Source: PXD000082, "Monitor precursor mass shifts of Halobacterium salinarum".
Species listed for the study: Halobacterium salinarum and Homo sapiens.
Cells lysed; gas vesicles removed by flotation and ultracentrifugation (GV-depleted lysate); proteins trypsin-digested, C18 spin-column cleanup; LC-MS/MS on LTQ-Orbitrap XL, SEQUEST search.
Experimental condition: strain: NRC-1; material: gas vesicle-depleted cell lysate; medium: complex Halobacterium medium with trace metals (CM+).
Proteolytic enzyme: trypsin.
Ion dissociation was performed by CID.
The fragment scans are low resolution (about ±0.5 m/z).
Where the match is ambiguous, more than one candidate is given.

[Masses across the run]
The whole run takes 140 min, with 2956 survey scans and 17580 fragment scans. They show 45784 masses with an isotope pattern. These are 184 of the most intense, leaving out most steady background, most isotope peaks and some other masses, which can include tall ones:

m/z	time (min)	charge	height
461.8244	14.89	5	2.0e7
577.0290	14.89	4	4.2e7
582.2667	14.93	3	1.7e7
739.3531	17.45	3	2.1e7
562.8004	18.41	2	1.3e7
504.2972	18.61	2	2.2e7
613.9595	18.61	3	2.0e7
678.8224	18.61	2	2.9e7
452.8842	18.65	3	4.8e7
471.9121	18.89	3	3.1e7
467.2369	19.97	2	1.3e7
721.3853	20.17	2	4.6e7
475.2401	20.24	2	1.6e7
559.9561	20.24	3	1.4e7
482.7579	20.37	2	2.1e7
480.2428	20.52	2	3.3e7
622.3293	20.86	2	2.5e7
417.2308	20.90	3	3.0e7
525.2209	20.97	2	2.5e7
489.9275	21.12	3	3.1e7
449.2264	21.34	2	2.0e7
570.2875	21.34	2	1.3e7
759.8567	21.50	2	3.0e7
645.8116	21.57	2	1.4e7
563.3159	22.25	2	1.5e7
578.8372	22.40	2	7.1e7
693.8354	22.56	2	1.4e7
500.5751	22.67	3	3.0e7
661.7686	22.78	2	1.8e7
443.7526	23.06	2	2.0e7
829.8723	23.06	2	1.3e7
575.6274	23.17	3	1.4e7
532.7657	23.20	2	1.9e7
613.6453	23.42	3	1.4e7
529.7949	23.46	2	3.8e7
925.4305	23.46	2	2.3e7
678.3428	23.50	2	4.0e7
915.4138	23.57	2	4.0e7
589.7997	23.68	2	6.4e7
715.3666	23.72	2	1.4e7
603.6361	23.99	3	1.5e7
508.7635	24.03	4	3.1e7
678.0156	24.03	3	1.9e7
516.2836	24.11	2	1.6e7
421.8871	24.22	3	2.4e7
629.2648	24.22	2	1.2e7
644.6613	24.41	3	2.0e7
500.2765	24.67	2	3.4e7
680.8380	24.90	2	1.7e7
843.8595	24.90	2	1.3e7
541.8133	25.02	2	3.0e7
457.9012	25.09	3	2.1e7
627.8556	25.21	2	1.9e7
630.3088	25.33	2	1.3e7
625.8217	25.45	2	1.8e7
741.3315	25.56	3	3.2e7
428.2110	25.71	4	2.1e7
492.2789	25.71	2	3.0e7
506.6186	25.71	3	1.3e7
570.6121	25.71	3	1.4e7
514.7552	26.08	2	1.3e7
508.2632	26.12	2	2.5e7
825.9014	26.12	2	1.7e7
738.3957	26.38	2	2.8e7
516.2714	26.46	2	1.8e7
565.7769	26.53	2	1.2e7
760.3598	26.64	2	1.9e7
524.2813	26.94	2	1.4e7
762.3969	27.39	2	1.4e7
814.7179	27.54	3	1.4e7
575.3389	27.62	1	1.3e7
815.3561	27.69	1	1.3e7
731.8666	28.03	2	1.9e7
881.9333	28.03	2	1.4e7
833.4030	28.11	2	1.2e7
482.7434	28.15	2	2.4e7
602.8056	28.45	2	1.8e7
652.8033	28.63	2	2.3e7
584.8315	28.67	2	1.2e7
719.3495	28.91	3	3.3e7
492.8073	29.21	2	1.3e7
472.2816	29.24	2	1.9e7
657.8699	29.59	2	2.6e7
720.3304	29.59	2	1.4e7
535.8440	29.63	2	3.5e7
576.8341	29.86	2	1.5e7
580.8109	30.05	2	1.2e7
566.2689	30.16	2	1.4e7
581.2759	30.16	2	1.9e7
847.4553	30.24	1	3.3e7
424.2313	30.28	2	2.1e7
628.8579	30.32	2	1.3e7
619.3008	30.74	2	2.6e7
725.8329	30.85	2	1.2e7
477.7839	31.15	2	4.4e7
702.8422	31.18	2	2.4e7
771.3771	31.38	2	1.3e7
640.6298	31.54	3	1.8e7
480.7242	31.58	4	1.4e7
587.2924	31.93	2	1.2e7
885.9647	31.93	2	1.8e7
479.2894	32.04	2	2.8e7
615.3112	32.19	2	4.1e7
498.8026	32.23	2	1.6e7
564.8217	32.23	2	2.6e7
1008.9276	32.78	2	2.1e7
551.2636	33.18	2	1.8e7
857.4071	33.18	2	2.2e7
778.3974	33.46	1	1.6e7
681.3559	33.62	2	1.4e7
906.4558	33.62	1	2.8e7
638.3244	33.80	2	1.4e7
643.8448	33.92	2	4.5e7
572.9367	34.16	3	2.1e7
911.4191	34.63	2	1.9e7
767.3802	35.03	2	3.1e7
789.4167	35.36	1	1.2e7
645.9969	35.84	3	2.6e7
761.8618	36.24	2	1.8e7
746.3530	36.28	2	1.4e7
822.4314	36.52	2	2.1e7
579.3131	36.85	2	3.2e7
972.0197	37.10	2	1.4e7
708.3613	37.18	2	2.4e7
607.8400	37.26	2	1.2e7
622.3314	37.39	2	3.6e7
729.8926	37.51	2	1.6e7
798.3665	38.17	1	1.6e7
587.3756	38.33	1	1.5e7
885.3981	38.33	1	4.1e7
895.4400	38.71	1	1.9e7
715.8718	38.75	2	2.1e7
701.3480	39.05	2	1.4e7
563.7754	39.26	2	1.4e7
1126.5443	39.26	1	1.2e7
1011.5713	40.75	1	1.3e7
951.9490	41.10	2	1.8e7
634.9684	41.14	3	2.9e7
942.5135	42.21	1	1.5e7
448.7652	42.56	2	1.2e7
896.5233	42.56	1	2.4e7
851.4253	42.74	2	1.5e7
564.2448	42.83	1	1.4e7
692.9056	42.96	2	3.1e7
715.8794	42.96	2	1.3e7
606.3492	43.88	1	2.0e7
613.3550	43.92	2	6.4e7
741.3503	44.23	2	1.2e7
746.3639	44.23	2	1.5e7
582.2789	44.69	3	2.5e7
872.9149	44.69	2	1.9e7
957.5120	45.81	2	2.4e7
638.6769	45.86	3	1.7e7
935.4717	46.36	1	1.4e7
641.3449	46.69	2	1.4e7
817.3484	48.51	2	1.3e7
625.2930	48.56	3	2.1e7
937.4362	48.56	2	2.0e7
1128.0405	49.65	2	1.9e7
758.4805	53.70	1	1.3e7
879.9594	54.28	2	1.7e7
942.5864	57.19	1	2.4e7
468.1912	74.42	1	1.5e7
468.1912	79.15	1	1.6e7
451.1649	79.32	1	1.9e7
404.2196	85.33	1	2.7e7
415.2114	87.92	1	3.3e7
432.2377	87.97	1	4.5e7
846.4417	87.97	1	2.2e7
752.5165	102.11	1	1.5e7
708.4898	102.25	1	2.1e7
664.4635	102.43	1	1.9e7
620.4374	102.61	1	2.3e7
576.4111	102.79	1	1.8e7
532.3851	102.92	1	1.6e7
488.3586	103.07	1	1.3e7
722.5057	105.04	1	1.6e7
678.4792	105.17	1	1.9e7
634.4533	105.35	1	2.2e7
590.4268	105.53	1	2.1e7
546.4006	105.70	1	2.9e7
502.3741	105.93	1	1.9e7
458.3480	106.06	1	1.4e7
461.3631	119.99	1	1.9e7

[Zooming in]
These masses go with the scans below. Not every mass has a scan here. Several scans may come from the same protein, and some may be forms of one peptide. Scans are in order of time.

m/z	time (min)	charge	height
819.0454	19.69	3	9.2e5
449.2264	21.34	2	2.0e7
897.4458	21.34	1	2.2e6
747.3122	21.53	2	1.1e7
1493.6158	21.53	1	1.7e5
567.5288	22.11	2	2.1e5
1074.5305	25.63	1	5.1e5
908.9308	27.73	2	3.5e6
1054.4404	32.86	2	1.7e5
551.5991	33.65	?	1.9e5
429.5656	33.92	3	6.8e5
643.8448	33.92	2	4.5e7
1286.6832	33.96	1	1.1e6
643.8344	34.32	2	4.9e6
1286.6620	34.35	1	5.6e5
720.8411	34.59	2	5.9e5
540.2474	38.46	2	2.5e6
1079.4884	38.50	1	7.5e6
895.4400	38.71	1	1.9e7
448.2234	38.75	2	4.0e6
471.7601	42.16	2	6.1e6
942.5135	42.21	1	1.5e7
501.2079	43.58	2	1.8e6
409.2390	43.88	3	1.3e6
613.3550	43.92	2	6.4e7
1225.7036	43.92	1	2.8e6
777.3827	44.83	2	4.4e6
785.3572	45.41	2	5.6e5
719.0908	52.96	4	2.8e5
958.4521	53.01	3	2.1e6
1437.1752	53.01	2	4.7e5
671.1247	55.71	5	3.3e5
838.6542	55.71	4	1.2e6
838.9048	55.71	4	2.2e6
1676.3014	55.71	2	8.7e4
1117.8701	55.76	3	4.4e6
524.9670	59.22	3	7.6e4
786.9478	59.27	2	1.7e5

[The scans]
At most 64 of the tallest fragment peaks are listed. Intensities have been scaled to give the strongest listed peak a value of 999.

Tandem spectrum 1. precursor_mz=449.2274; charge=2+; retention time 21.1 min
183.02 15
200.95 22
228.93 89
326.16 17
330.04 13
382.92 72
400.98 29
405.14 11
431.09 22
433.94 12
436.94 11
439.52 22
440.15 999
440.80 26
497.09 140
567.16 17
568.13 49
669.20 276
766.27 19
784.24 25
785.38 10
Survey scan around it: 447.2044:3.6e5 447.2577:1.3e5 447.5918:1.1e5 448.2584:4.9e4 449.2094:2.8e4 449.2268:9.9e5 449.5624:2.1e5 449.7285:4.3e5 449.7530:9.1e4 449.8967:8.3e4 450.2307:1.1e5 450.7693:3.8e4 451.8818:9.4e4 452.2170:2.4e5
Fragment matches: y4 (497.09) | y5 +A (568.13) | y6 +T (669.20) | y7 +D (784.24) | b2 +ID (228.93) | b3 +T (330.04) | b4 +A (400.98) | a2 (200.95) | prec-H2O++ (440.15) | prec-NH3++ (440.80) | y7 13C (785.38)
Peptide call: IDTAPHPF
Probability correct: 0.98
Protein: Metal-dependent carboxypeptidase (cxp, Q9HMB7)

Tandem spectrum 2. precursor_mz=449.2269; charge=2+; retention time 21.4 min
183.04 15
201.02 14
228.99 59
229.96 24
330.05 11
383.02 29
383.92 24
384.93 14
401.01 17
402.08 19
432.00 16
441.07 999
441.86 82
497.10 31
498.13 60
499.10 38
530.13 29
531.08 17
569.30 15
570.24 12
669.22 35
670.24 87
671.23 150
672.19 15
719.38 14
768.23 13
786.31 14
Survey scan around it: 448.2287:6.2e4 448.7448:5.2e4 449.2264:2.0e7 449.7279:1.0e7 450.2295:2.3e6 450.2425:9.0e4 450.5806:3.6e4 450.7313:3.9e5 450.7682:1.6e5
The same precursor as scan 1 and at about the same time. Recurring here: that scan's b2, y4 and y6.
Fragment matches: y4 (497.10) | y6 +TA (669.22) | b2 +ID (228.99) | b5 +TAP (498.13) | prec-NH3++ (441.07)
Peptide call: IDTAPHPF
Probability correct: 0.90
Protein: Metal-dependent carboxypeptidase (cxp, Q9HMB7)

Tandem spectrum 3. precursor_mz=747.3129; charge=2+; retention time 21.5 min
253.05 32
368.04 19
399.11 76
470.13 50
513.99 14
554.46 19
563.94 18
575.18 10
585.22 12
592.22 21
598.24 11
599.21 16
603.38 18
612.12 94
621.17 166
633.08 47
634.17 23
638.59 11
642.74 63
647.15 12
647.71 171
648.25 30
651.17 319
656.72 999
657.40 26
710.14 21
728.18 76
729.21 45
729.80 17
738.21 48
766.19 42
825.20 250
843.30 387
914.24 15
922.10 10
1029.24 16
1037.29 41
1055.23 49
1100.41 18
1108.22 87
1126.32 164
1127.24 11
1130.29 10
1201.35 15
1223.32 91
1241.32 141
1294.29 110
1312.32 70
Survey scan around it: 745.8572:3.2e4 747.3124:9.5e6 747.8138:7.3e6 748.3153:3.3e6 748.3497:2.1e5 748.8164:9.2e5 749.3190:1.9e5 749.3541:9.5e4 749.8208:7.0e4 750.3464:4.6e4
Fragment matches: y2 +AY (253.05) | y3 +D (368.04) | y6 +PDA (651.17) | y7 +D (766.19) | b6 (728.18) | b7 +D (843.30) | b9 +PD (1055.23) | b10 +A (1126.32) | b11 +D (1241.32) | b11++ (621.17) | b12 +A (1312.32) | b12++ (656.72) | y6-H2O (633.08) | y11-H2O++ (592.22) | b6-H2O (710.14) | b7-H2O (825.20) | b9-H2O (1037.29) | b10-H2O (1108.22) | b11-H2O (1223.32) | b11-H2O++ (612.12) | b12-H2O (1294.29) | b12-H2O++ (647.71) | prec-H2O++ (738.21) | y6-H2O 13C (634.17) | b6 13C (729.21) | b10 13C (1127.24)
Peptide call: EYANHIDPDADAY
Probability correct: 0.99
Protein: Metal-dependent carboxypeptidase (cxp, Q9HMB7)

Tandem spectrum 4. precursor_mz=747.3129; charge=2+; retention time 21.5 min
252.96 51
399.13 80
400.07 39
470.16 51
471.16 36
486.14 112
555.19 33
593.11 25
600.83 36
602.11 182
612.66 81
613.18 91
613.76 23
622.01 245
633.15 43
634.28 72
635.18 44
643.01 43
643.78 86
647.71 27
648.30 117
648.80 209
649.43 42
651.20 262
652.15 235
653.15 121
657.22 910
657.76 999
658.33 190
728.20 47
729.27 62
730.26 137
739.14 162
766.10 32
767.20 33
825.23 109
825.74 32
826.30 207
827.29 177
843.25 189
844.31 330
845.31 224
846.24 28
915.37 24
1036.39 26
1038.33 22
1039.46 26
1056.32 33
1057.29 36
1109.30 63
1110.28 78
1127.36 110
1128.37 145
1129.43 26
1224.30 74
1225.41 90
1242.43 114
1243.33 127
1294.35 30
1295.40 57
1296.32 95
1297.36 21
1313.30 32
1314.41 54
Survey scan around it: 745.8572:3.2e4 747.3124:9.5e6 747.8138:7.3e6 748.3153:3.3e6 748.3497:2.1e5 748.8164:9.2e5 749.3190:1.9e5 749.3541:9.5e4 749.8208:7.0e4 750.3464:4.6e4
Same precursor as scan 3 and at about the same time. Shared peaks include that scan's b6, b7, y2 and y6.
Fragment matches: y2 +AY (252.96) | y6 (651.20) | b6 (728.20) | b7 +D (843.25) | b12++ (657.22) | y6-H2O (633.15) | b7-H2O (825.23) | b7-NH3 (826.30) | b9-NH3 (1038.33) | b12-NH3 (1295.40) | prec-NH3++ (739.14)
Peptide call: EYANHIDPDADAY
Probability correct: 0.99
Protein: Metal-dependent carboxypeptidase (cxp, Q9HMB7)

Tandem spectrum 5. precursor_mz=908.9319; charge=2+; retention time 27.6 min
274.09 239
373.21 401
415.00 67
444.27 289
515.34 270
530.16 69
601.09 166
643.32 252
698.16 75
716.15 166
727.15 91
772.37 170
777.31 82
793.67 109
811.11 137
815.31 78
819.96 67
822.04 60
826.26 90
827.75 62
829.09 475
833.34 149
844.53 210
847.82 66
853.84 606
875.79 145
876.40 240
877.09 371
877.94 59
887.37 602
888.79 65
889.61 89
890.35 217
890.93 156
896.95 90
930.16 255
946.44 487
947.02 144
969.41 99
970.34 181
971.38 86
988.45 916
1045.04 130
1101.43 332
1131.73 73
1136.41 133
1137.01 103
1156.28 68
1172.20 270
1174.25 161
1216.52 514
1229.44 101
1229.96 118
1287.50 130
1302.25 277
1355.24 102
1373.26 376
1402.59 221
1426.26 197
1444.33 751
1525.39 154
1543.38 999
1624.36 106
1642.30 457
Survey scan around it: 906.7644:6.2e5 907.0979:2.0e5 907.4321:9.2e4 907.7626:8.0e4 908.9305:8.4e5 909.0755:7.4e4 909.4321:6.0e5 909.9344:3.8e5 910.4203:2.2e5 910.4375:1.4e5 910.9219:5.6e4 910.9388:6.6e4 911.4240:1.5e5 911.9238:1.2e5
Fragment matches: y2 +VR (274.09) | y3 +V (373.21) | y4 +A (444.27) | y5 +A (515.34) | y6 +Q (643.32) | y7 +E (772.37) | y8 +D (887.37) | y9 +T (988.45) | y10 +L (1101.43) | y11 +D (1216.52) | y12 +A (1287.50) | y13 +D (1402.59) | y15++ +LA (793.67) | b4 (415.00) | b5 +D (530.16) | b6 +A (601.09) | b7 +D (716.15) | b8 +L (829.09) | b9 +T (930.16) | b11 +DE (1174.25) | b12 +Q (1302.25) | b13 +A (1373.26) | b14 +A (1444.33) | b15 +V (1543.38) | y9-H2O (970.34) | b7-H2O (698.16) | b8-H2O (811.11) | b11-H2O (1156.28) | y9-H2O 13C (971.38)
Peptide call: DDLADADLTDEQAAVVR
Probability correct: 0.99
Protein: Metal-dependent carboxypeptidase (cxp, Q9HMB7)

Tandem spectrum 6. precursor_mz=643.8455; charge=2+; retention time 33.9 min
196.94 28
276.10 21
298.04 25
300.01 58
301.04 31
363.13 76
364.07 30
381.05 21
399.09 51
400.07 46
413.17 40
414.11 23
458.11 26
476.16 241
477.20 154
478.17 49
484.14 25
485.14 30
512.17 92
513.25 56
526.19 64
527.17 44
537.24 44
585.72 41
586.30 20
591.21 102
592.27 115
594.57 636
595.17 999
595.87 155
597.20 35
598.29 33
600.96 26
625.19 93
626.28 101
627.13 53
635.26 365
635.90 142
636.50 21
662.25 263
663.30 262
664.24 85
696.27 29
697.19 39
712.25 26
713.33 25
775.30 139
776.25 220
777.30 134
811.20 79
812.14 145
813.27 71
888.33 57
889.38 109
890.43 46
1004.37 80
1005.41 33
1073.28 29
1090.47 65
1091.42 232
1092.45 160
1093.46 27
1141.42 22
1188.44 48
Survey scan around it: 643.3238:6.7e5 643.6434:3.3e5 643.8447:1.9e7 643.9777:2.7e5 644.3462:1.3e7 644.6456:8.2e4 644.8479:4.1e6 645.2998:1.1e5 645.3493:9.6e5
Fragment matches: y2 +EK (276.10) | y3 +S (363.13) | y4 +L (476.16) | y5 +D (591.21) | y6 +A (662.25) | y7 +I (775.30) | y8 +L (888.33) | y10 +SD (1090.47) | y11++ +P (594.57) | b2 +VP (196.94) | b4 +SD (399.09) | b5 +L (512.17) | b6 +I (625.19) | b7 +A (696.27) | b8 +D (811.20) | y4-H2O (458.11) | b4-H2O (381.05) | a5 (484.14)
Peptide call: VPSDLIADLSEK
Probability correct: 0.99
Protein: Metal-dependent carboxypeptidase (cxp, Q9HMB7)

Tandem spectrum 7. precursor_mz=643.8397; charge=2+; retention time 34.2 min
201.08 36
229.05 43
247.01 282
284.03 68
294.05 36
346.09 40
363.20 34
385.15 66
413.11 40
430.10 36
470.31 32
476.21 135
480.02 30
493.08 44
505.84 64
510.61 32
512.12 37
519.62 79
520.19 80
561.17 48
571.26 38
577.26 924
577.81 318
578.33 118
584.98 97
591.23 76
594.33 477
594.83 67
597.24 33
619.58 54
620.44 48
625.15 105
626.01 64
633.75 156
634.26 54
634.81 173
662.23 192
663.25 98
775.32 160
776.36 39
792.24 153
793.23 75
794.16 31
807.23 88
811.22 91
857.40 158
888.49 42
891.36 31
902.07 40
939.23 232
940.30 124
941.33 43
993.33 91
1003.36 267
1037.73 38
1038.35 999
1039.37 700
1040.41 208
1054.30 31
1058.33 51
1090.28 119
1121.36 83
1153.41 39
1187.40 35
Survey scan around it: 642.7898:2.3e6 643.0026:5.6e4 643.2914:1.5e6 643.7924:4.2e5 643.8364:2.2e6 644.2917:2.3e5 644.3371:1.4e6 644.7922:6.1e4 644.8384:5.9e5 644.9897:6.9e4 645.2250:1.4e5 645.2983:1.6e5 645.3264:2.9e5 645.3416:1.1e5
Same precursor as scan 6 and at about the same time. The peaks in common include that scan's y3, y4, y5, y6, y7, y8, y10 and y11++.
Fragment matches: y3 +SEK (363.20) | y4 +L (476.21) | y5 +D (591.23) | y6 +A (662.23) | y7 +I (775.32) | y8 +L (888.49) | y9 +D (1003.36) | y10 +S (1090.28) | y11 +P (1187.40) | y11++ (594.33) | b3 +VPS (284.03) | b5 +DL (512.12) | b6 +I (625.15) | b8 +AD (811.22) | y3-NH3 (346.09) | b10-H2O (993.33) | a6 (597.24) | prec-H2O++ (634.81) | y6 13C (663.25) | y7 13C (776.36)
Peptide call: VPSDLIADLSEK
Probability correct: 0.90
Protein: Metal-dependent carboxypeptidase (cxp, Q9HMB7)

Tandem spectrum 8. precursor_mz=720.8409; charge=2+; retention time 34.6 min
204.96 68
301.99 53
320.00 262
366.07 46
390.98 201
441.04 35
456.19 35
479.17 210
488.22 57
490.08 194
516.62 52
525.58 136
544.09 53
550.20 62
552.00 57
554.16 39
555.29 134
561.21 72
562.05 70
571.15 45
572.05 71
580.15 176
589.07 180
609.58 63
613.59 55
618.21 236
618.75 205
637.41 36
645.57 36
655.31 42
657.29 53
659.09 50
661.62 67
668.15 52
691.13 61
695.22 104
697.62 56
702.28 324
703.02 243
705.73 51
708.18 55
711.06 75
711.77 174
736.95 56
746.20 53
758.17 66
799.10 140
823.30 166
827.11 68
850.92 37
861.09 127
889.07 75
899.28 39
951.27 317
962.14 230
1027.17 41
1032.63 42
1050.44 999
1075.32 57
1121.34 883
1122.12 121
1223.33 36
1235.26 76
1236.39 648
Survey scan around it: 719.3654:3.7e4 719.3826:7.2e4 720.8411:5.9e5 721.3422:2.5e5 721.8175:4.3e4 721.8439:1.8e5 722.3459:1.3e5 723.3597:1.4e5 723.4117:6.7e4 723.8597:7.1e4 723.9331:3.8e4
Fragment matches: y1 +W (204.96) | y2 +D (320.00) | y3 +A (390.98) | y4 +V (490.08) | y5 +Q (618.21) | y6 +Q (746.20) | y7 +D (861.09) | y8 +T (962.14) | y9 +L (1075.32) | b3 +HDL (366.07) | b4 +L (479.17) | b5 +T (580.15) | b6 +D (695.22) | b7 +Q (823.30) | b8 +Q (951.27) | b9 +V (1050.44) | b9++ (525.58) | b10 +A (1121.34) | b11 +D (1236.39) | b11++ (618.75) | y2-H2O (301.99) | prec-H2O++ (711.77)
Peptide call: HDLLTDQQVADW
Probability correct: 0.99
Protein: Metal-dependent carboxypeptidase (cxp, Q9HMB7)

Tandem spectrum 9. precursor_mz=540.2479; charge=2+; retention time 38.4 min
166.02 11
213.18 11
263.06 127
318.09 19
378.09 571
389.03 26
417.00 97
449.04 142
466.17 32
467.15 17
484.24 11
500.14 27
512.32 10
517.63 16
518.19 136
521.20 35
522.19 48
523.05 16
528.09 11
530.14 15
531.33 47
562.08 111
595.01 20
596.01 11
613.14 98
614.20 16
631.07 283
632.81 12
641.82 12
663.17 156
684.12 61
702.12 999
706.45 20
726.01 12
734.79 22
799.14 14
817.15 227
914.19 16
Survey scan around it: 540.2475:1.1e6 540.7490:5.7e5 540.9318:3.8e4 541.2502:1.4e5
Fragment matches: y2 +PF (263.06) | y3 +D (378.09) | y4 +A (449.04) | y5 +L (562.08) | y6 +T (663.17) | b4 (417.00) | b5 +T (518.19) | b6 +L (631.07) | b7 +A (702.12) | b8 +D (817.15) | b5-H2O (500.14) | b6-H2O (613.14) | b7-H2O (684.12) | a4 (389.03) | prec-H2O++ (531.33) | b6-H2O 13C (614.20)
Peptide call: DSDVTLADPF
Probability correct: 0.99
Protein: Metal-dependent carboxypeptidase (cxp, Q9HMB7)

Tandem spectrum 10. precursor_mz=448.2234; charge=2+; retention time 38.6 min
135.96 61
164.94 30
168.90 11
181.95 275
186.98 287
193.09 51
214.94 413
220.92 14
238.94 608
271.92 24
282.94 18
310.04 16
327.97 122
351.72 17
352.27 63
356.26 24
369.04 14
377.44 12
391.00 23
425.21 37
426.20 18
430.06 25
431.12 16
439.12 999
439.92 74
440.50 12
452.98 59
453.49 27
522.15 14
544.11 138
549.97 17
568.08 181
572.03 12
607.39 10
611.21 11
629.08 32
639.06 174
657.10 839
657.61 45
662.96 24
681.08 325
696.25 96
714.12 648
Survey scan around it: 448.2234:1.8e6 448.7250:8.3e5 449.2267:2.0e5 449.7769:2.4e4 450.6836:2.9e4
Fragment matches: y1 +Y (181.95) | y2 +G (238.94) | y3 +L (352.27) | y4 +T (452.98) | y5 +D (568.08) | y6 +L (681.08) | b2 +DV (214.94) | b3 +L (327.97) | b5 +DT (544.11) | b6 +L (657.10) | b7 +G (714.12) | y1-NH3 (164.94) | b4-H2O (425.21) | b6-H2O (639.06) | b7-H2O (696.25) | a2 (186.98) | prec-H2O++ (439.12) | immonium Y (135.96)
Peptide call: DVLDTLGY
Probability correct: 0.99
Protein: Metal-dependent carboxypeptidase (cxp, Q9HMB7)

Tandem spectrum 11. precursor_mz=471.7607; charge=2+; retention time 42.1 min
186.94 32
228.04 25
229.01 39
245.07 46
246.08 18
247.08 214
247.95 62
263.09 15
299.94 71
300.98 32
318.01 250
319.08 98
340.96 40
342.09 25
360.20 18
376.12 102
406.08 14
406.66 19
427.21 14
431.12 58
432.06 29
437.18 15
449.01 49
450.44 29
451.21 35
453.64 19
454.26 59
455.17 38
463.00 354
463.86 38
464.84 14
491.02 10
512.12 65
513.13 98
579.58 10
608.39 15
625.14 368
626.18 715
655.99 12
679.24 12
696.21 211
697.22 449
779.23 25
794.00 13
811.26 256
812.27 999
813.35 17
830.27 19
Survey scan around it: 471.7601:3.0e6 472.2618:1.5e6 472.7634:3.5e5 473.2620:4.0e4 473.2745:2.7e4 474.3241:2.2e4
Relative to scan 7, this peptide measures about 344.16 Da lighter. The peaks in common include that scan's b5, b6 and b8. Shifted by that mass: that scan's y5 to 247.08 (y2 here), y6 to 318.01 (y3 here), y7 to 431.12 (y4 here).
Fragment matches: y2 +DL (247.08) | y3 +A (318.01) | y4 +I (431.12) | b5 (512.12) | b6 +I (625.14) | b7 +A (696.21) | b8 +D (811.26) | y2-H2O (229.01) | y3-H2O (299.94) | prec-H2O++ (463.00)
Peptide call: VPSDLIADL
Probability correct: 0.98
Protein: Metal-dependent carboxypeptidase (cxp, Q9HMB7)

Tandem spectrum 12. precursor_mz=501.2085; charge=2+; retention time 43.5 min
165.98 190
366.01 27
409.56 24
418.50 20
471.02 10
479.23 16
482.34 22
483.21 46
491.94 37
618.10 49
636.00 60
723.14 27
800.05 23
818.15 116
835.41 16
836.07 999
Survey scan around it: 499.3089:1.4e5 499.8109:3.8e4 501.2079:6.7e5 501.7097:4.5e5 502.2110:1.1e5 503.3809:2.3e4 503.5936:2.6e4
Fragment matches: y1 +F (165.98) | y3 +SI (366.01) | b5 (636.00) | b6 +S (723.14) | b7 +I (836.07) | b4-H2O (471.02) | b5-H2O (618.10) | b7-H2O (818.15) | prec-H2O++ (491.94)
Peptide call: EEDDFSIF
Probability correct: 0.70
Protein: Metal-dependent carboxypeptidase (cxp, Q9HMB7), if the peptide is right

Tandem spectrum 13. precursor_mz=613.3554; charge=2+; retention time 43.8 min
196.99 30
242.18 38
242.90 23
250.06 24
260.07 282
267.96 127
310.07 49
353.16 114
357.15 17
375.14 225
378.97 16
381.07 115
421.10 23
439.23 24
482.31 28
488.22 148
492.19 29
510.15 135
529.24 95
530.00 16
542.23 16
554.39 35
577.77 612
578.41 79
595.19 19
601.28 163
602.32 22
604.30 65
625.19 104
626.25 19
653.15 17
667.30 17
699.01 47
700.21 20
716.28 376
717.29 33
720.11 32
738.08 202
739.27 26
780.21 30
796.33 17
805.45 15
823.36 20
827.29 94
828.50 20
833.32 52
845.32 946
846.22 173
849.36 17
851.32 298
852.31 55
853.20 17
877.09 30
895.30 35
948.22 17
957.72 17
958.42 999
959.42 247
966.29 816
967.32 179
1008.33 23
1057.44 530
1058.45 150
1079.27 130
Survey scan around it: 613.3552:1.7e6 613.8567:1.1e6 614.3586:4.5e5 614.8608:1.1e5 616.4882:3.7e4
Fragment matches: y2 +LK (260.07) | y3 +D (375.14) | y4 +I (488.22) | y5 +L (601.28) | y6 +D (716.28) | y7 +E (845.32) | y8 +L (958.42) | y9 +V (1057.44) | y9++ (529.24) | y10++ +P (577.77) | b3 +APV (267.96) | b4 +L (381.07) | b5 +E (510.15) | b6 +D (625.19) | b8 +LI (851.32) | b9 +D (966.29) | y2-H2O (242.18) | y7-H2O (827.29) | b3-H2O (250.06) | b5-H2O (492.19) | b8-H2O (833.32) | a4 (353.16) | a8 (823.36) | prec-H2O++ (604.30) | y5 13C (602.32) | b6 13C (626.25) | y6 13C (717.29) | y7 13C (846.22) | b8 13C (852.31) | y8 13C (959.42) | b9 13C (967.32) | y9 13C (1058.45)
Peptide call: APVLEDLIDLK
Probability correct: 0.99
Protein: Metal-dependent carboxypeptidase (cxp, Q9HMB7)

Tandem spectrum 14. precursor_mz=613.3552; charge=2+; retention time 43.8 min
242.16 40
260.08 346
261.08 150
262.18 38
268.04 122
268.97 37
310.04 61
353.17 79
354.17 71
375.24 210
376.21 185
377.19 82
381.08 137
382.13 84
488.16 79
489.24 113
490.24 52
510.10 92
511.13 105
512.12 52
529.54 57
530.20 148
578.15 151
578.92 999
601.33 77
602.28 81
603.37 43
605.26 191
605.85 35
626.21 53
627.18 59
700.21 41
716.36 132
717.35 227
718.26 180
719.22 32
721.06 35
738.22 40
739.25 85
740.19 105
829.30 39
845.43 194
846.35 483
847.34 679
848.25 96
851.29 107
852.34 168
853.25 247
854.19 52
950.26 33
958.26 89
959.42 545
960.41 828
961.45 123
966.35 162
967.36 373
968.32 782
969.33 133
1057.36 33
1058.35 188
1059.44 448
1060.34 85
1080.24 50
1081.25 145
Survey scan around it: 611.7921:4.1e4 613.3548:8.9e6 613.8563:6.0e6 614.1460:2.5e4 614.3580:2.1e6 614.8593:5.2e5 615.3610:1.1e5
The same precursor as scan 13 and at about the same time. Recurring here: that scan's y2, y3, y4, y5, y6, y7, y8 and y9.
Fragment matches: y2 +LK (260.08) | y3 +D (375.24) | y4 +I (488.16) | y5 +L (601.33) | y6 +D (716.36) | y7 +E (845.43) | y8 +L (958.26) | y9 +V (1057.36) | b3 +APV (268.04) | b4 +L (381.08) | b5 +E (510.10) | b7 +DL (738.22) | b8 +I (851.29) | b9 +D (966.35) | y2-H2O (242.16) | a4 (353.17)
Peptide call: APVLEDLIDLK
Probability correct: 0.99
Protein: Metal-dependent carboxypeptidase (cxp, Q9HMB7)

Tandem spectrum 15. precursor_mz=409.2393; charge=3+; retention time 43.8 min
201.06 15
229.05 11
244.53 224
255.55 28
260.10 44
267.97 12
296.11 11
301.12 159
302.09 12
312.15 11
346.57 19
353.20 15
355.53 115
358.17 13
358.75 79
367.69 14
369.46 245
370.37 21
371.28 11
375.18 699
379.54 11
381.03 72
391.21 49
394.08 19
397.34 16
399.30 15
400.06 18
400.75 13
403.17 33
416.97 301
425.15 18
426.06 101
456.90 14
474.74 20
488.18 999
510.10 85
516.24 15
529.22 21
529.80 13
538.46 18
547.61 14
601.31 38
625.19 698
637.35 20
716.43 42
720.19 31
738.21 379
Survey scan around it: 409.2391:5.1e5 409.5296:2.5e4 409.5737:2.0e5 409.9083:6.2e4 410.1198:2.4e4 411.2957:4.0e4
Same neutral mass as scan 13, in a different charge state and at about the same time. Shared peaks include scan 13's b5, b6, y2, y3, y4, y5, y6 and y9++.
Fragment matches: y2 +LK (260.10) | y3 +D (375.18) | y4 +I (488.18) | y4++ (244.53) | y5 +L (601.31) | y5++ (301.12) | y6 +D (716.43) | y6++ (358.75) | y9++ +VLE (529.22) | b4 (381.03) | b5 +E (510.10) | b5++ (255.55) | b6 +D (625.19) | b7 +L (738.21) | b7++ (369.46) | b8++ +I (426.06) | b7-H2O (720.19) | b9-H2O++ (474.74) | prec-H2O+++ (403.17)
Peptide call: APVLEDLIDLK
Probability correct: 0.99
Protein: Metal-dependent carboxypeptidase (cxp, Q9HMB7)

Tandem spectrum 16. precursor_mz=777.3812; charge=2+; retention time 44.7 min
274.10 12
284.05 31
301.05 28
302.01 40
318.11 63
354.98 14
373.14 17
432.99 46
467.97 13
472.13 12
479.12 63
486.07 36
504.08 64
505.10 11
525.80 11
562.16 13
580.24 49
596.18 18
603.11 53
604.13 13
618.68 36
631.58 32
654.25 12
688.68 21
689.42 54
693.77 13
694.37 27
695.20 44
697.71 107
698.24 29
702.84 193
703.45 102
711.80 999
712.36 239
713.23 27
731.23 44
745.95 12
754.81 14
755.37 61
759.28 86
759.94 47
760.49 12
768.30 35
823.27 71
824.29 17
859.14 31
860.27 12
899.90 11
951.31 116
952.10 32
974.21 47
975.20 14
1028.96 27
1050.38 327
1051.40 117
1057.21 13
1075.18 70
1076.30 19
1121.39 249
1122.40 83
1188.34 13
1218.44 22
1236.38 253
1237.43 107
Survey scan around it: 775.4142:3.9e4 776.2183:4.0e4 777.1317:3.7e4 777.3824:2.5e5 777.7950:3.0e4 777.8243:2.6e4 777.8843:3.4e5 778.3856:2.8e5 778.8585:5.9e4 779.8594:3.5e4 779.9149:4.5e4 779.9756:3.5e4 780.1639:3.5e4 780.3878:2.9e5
Relative to scan 8, the neutral mass is about 113.08 Da heavier. The peaks in common include scan 8's b5, b6, b7, b8, b9, b10, b11 and b11++. Shifted by that mass: that scan's y1 to 318.11 (y2 here), y2 to 432.99 (y3 here), y3 to 504.08 (y4 here), y4 to 603.11 (y5 here), y5 to 731.23 (y6 here).
Fragment matches: y2 +WL (318.11) | y3 +D (432.99) | y4 +A (504.08) | y5 +V (603.11) | y6 +Q (731.23) | y7 +Q (859.14) | y8 +D (974.21) | b4 (479.12) | b5 +T (580.24) | b6 +D (695.20) | b7 +Q (823.27) | b8 +Q (951.31) | b9 +V (1050.38) | b10 +A (1121.39) | b11 +D (1236.38) | b11++ (618.68) | b12++ +W (711.80) | y2-NH3 (301.05) | y4-H2O (486.07) | b11-H2O (1218.44) | b12-H2O++ (702.84) | prec-H2O++ (768.30) | y4 13C (505.10) | y5 13C (604.13) | b7 13C (824.29) | y7 13C (860.27) | y8 13C (975.20) | b9 13C (1051.40) | b10 13C (1122.40) | b11 13C (1237.43)
Peptide call: HDLLTDQQVADWL
Probability correct: 0.99
Protein: Metal-dependent carboxypeptidase (cxp, Q9HMB7)

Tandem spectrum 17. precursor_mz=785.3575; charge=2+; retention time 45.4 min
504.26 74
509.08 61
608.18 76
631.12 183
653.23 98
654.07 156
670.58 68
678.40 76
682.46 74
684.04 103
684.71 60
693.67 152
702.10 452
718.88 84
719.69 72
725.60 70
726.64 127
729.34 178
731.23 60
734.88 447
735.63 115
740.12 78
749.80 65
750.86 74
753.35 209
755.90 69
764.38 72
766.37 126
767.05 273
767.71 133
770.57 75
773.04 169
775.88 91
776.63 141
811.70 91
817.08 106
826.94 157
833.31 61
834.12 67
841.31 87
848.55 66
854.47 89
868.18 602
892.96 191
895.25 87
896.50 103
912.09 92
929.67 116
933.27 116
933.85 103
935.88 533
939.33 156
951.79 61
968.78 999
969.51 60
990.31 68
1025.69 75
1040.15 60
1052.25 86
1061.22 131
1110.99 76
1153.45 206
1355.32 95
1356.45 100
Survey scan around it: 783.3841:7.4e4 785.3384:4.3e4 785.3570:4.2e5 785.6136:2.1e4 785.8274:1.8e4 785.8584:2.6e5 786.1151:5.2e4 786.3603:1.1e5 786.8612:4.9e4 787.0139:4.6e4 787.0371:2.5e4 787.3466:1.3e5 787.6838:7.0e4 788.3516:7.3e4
Fragment matches: y5 (509.08) | y7 +PF (753.35) | y8 +D (868.18) | y9 +A (939.33) | y10 +L (1052.25) | y11 +T (1153.45) | b6 (631.12) | b7 +A (702.10) | b8 +D (817.08) | b10 +PF (1061.22) | b7-H2O (684.04)
Peptide call: DSDVTLADPFAGSQF
Probability correct: 0.45
Protein: Metal-dependent carboxypeptidase (cxp, Q9HMB7), if the peptide is right

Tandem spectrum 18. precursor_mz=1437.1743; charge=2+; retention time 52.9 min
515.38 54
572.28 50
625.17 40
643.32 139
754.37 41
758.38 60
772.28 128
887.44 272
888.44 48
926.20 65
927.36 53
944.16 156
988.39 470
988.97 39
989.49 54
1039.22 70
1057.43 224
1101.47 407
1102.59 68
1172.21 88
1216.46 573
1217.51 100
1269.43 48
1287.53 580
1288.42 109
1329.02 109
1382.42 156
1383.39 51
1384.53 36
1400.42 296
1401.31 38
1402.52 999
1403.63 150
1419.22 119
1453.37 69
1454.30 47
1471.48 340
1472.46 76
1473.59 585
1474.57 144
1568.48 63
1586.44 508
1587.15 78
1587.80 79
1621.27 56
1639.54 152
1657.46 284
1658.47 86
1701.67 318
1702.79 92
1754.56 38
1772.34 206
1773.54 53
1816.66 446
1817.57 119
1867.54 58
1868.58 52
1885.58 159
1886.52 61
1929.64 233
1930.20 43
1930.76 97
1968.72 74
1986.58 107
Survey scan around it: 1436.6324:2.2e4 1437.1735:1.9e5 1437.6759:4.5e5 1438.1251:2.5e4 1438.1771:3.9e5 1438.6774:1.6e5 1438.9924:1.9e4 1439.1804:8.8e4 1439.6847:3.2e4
Compared with scan 5, the neutral mass is about 1056.48 Da heavier. The peaks in common include that scan's y6, y7, y8, y9, y10, y11, y12 and y13. Shifted by that mass: that scan's b4 to 1471.48 (b13 here), b6 to 1657.46 (b15 here), b8 to 1885.58 (b17 here), b9 to 1986.58 (b18 here).
Fragment matches: y5 (515.38) | y6 +Q (643.32) | y7 +E (772.28) | y8 +D (887.44) | y9 +T (988.39) | y10 +L (1101.47) | y11 +D (1216.46) | y12 +A (1287.53) | y13 +D (1402.52) | y14 +A (1473.59) | y16 +DL (1701.67) | y17 +D (1816.66) | y18 +L (1929.64) | y24++ (1329.02) | b5 (572.28) | b7 +AD (758.38) | b8 +W (944.16) | b9 +L (1057.43) | b10 +D (1172.21) | b12 +DL (1400.42) | b13 +A (1471.48) | b15 +DA (1657.46) | b17 +DL (1885.58) | b18 +T (1986.58) | y7-H2O (754.37) | b8-H2O (926.20) | b9-H2O (1039.22) | b12-H2O (1382.42) | b13-H2O (1453.37) | b15-H2O (1639.54) | b16-H2O (1754.56) | b17-H2O (1867.54) | b18-H2O (1968.72) | b14 or y15 (1586.44) | y8 13C (888.44) | y10 13C (1102.59) | y11 13C (1217.51) | y12 13C (1288.42) | b12 13C (1401.31) | y13 13C (1403.63) | b13-H2O 13C (1454.30) | b13 13C (1472.46) | y14 13C (1474.57) | b15 13C (1658.47) | y16 13C (1702.79) | y17 13C (1817.57) | b17 13C (1886.52)
Peptide call: TDQQVADWLDDLADADLTDEQAAVVR
Probability correct: 0.99
Protein: Metal-dependent carboxypeptidase (cxp, Q9HMB7)

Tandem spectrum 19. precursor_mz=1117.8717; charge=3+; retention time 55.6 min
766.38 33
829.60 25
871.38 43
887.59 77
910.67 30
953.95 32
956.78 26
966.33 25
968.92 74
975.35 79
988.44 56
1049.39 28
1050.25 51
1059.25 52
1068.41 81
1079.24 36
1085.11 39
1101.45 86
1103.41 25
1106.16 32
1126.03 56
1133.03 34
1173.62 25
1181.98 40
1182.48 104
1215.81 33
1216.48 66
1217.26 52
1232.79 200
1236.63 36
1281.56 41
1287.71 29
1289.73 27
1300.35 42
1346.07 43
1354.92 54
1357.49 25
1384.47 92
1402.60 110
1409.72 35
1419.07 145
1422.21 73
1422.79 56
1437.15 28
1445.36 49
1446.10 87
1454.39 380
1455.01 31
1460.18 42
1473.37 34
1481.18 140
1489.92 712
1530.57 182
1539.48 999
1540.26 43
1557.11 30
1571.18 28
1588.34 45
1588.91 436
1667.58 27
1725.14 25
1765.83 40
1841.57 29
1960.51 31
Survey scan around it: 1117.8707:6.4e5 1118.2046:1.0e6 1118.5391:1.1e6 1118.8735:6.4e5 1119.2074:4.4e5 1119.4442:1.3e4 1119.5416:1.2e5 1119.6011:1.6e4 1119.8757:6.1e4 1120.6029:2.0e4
Compared with scan 18, this peptide measures about 478.26 Da heavier. Recurring here: scan 18's y8, y9, y10, y11, y12 and y13. Shifted by that mass: scan 18's b7 to 1236.63 (b11 here), b8 to 1422.79 (b12 here).
Fragment matches: y8 (887.59) | y9 +T (988.44) | y10 +L (1101.45) | y11 +D (1216.48) | y12 +A (1287.71) | y13 +D (1402.60) | y26++ (1437.15) | b11 (1236.63) | b12 +W (1422.79) | b15 +LDD (1765.83) | b17++ +LA (975.35) | b19++ +DA (1068.41) | b20++ +D (1126.03) | b21++ +L (1182.48) | b22++ +T (1232.79) | b25++ +DEQ (1419.07) | b26++ +A (1454.39) | b27++ +A (1489.92) | b28++ +V (1539.48) | b29++ +V (1588.91) | y13-H2O (1384.47) | b10-H2O (1103.41) | b27-H2O++ (1481.18) | b28-H2O++ (1530.57) | b26-NH3++ or b26-H2O++ (1446.10)
Peptide call: HDLLTDQQVADWLDDLADADLTDEQAAVVR
Probability correct: 0.99
Protein: Metal-dependent carboxypeptidase (cxp, Q9HMB7)

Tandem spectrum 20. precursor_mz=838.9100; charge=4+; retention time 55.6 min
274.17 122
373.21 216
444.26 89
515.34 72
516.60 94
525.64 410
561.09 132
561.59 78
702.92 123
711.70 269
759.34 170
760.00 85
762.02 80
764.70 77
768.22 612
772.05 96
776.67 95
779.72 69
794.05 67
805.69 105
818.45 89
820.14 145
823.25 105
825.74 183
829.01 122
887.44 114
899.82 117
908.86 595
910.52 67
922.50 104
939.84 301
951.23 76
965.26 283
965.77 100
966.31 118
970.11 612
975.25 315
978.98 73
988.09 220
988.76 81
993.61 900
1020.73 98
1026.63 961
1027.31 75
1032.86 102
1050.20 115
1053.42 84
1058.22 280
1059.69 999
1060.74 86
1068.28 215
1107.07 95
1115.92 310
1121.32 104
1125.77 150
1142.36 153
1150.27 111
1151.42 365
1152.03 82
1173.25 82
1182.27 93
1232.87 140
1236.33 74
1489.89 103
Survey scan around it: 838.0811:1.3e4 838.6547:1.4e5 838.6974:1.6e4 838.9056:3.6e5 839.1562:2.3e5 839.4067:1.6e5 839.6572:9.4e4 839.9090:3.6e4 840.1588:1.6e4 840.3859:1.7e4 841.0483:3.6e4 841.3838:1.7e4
Fragment matches: y2 +VR (274.17) | y3 +V (373.21) | y4 +A (444.26) | y5 +A (515.34) | y8 +DEQ (887.44) | y15++ (794.05) | y17++ +DD (908.86) | y18++ +L (965.77) | y20++ +DW (1115.92) | y21++ +A (1151.42) | b7 (823.25) | b8 +Q (951.23) | b9++ +V (525.64) | b10++ +A (561.59) | b12++ +DW (711.70) | b13++ +L (768.22) | b16++ +DDL (939.84) | b17++ +A (975.25) | b18++ +D (1032.86) | y20-H2O++ (1107.07) | b19-H2O++ (1059.69)
Peptide call: HDLLTDQQVADWLDDLADADLTDEQAAVVR isolated at M+1
Probability correct: 0.90
Protein: Metal-dependent carboxypeptidase (cxp, Q9HMB7)

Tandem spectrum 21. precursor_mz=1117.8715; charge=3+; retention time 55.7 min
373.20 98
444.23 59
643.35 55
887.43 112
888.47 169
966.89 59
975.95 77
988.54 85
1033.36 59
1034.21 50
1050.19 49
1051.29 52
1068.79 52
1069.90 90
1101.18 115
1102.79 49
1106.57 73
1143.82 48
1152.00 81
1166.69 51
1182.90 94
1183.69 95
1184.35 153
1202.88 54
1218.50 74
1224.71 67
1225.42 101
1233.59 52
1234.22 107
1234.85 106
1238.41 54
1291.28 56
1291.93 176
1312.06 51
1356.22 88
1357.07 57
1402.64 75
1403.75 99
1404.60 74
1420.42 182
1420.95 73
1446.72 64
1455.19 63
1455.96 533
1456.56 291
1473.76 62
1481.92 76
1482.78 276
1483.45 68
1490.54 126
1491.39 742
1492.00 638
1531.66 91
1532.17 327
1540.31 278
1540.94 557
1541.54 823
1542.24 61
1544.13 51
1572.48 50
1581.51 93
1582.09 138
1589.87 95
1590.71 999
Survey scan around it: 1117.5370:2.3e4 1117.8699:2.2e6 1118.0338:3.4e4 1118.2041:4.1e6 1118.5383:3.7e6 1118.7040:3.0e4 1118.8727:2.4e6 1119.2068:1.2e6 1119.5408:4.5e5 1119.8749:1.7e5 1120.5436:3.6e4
The same precursor as scan 19 and at about the same time. Recurring here: that scan's b19++, b21++, y8, y9 and y13.
Fragment matches: y3 +VVR (373.20) | y6 +QAA (643.35) | y8 +DE (887.43) | y9 +T (988.54) | y13 (1402.64) | y14 +A (1473.76) | y21++ (1152.00) | b19++ (1068.79) | b21++ +DL (1182.90) | b27++ (1490.54) | y14-NH3 (1456.56) | b11-H2O (1218.50)
Peptide call: HDLLTDQQVADWLDDLADADLTDEQAAVVR
Probability correct: 0.90
Protein: Metal-dependent carboxypeptidase (cxp, Q9HMB7)

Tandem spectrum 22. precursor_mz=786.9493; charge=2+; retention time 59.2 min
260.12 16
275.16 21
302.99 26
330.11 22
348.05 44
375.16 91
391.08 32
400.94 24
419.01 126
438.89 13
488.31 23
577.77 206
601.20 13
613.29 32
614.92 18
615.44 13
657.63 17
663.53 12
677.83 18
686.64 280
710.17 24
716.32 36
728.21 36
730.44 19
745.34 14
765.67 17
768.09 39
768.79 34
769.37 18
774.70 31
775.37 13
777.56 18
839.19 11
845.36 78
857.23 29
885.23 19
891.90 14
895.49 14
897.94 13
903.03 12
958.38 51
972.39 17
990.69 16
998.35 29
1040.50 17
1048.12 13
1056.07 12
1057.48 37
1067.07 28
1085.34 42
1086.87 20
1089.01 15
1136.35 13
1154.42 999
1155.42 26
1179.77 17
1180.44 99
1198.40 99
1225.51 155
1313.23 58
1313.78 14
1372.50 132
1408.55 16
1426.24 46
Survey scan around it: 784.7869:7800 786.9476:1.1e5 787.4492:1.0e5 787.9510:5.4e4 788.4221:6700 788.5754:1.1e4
Relative to scan 13, the neutral mass is about 347.19 Da heavier. Recurring here: that scan's y3, y6, y7, y8 and y10++. Moved by the same mass: that scan's b4 to 728.21 (b7 here), b5 to 857.23 (b8 here), b8 to 1198.40 (b11 here).
Fragment matches: y3 +DLK (375.16) | y6 +DLI (716.32) | y7 +E (845.36) | y8 +L (958.38) | y10 +PV (1154.42) | y10++ (577.77) | y11 +A (1225.51) | y11++ (613.29) | y12 +F (1372.50) | y12++ (686.64) | b3 +SIF (348.05) | b4 +A (419.01) | b7 +PVL (728.21) | b8 +E (857.23) | b10 +DL (1085.34) | b11 +I (1198.40) | b3-H2O (330.11) | b4-H2O (400.94) | b7-H2O (710.17) | b11-H2O (1180.44) | a4 (391.08) | y10 13C (1155.42)
Peptide call: SIFAPVLEDLIDLK
Probability correct: 0.99
Protein: Metal-dependent carboxypeptidase (cxp, Q9HMB7)

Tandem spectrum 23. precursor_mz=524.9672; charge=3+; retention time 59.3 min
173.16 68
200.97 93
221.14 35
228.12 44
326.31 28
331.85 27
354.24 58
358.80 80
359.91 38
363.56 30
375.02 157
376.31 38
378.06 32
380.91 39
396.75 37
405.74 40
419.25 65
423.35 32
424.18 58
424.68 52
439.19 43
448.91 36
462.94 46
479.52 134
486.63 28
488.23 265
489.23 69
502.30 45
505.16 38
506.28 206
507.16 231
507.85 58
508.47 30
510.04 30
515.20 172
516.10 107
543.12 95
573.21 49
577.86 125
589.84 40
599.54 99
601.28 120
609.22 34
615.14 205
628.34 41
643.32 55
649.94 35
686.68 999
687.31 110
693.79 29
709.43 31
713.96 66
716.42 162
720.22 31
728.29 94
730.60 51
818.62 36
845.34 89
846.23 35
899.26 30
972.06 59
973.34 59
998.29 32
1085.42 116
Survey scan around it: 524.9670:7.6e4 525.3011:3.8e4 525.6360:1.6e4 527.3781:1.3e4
Same neutral mass as scan 22, in a different charge state and at about the same time. Shared peaks include that scan's b7, b10, y3, y6, y7, y10++ and y12++.
Fragment matches: y3 +DLK (375.02) | y4 +I (488.23) | y5 +L (601.28) | y6 +D (716.42) | y6++ (358.80) | y7 +E (845.34) | y8++ +L (479.52) | y10++ +PV (577.86) | y12++ +FA (686.68) | b2 +SI (200.97) | b6 (615.14) | b7 +L (728.29) | b9++ +ED (486.63) | b10 +L (1085.42) | b10++ (543.12) | b11++ +I (599.54) | b13++ +DL (713.96) | y4 13C (489.23) | y7 13C (846.23)
Peptide call: SIFAPVLEDLIDLK
Probability correct: 0.99
Protein: Metal-dependent carboxypeptidase (cxp, Q9HMB7)

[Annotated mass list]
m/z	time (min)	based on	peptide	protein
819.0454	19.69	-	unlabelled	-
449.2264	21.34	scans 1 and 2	IDTAPHPF	cxp
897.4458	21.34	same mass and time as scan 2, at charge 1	IDTAPHPF	cxp
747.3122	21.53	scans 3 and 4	EYANHIDPDADAY	cxp
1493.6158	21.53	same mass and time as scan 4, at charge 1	EYANHIDPDADAY	cxp
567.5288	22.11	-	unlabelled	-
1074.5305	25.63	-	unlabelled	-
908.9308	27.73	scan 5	DDLADADLTDEQAAVVR	cxp
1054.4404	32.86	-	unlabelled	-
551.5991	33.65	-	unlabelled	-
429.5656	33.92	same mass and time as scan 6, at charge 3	VPSDLIADLSEK	cxp
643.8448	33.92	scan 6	VPSDLIADLSEK	cxp
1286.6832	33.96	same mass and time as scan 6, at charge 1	VPSDLIADLSEK	cxp
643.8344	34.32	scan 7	VPSDLIADLSEK	cxp
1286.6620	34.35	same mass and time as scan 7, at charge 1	VPSDLIADLSEK	cxp
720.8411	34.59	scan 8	HDLLTDQQVADW	cxp
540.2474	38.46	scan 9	DSDVTLADPF	cxp
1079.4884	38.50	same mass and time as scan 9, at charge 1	DSDVTLADPF	cxp
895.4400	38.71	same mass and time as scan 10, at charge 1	DVLDTLGY	cxp
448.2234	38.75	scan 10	DVLDTLGY	cxp
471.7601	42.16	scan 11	VPSDLIADL	cxp
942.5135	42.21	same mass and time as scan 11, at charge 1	VPSDLIADL	cxp
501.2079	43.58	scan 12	EEDDFSIF (uncertain)	cxp, if the peptide is right
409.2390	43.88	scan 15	APVLEDLIDLK	cxp
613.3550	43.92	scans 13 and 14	APVLEDLIDLK	cxp
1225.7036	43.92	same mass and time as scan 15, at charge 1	APVLEDLIDLK	cxp
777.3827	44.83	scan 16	HDLLTDQQVADWL	cxp
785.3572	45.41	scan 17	DSDVTLADPFAGSQF (only a guess)	cxp, if the peptide is right
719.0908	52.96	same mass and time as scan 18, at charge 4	TDQQVADWLDDLADADLTDEQAAVVR	cxp
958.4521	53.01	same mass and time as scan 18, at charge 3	TDQQVADWLDDLADADLTDEQAAVVR	cxp
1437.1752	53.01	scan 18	TDQQVADWLDDLADADLTDEQAAVVR	cxp
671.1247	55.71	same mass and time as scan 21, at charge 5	HDLLTDQQVADWLDDLADADLTDEQAAVVR	cxp
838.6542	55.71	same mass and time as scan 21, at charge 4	HDLLTDQQVADWLDDLADADLTDEQAAVVR	cxp
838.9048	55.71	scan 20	HDLLTDQQVADWLDDLADADLTDEQAAVVR isolated at M+1	cxp
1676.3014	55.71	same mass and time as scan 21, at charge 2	HDLLTDQQVADWLDDLADADLTDEQAAVVR	cxp
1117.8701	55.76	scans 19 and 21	HDLLTDQQVADWLDDLADADLTDEQAAVVR	cxp
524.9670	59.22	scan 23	SIFAPVLEDLIDLK	cxp
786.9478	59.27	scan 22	SIFAPVLEDLIDLK	cxp

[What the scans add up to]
- Scans 1, 2, 3, 4, 5, 6, 7, 8, 9, 10, 11, 13, 14, 15, 16, 18, 19, 20, 21, 22 and 23: 13 peptides of Metal-dependent carboxypeptidase (cxp, Q9HMB7). These scans cover residues 59-88, 100-111, 129-142, 144-156, 192-201, 217-224 and 231-238 of its 502 residues. Scans 12 and 17 may belong here too.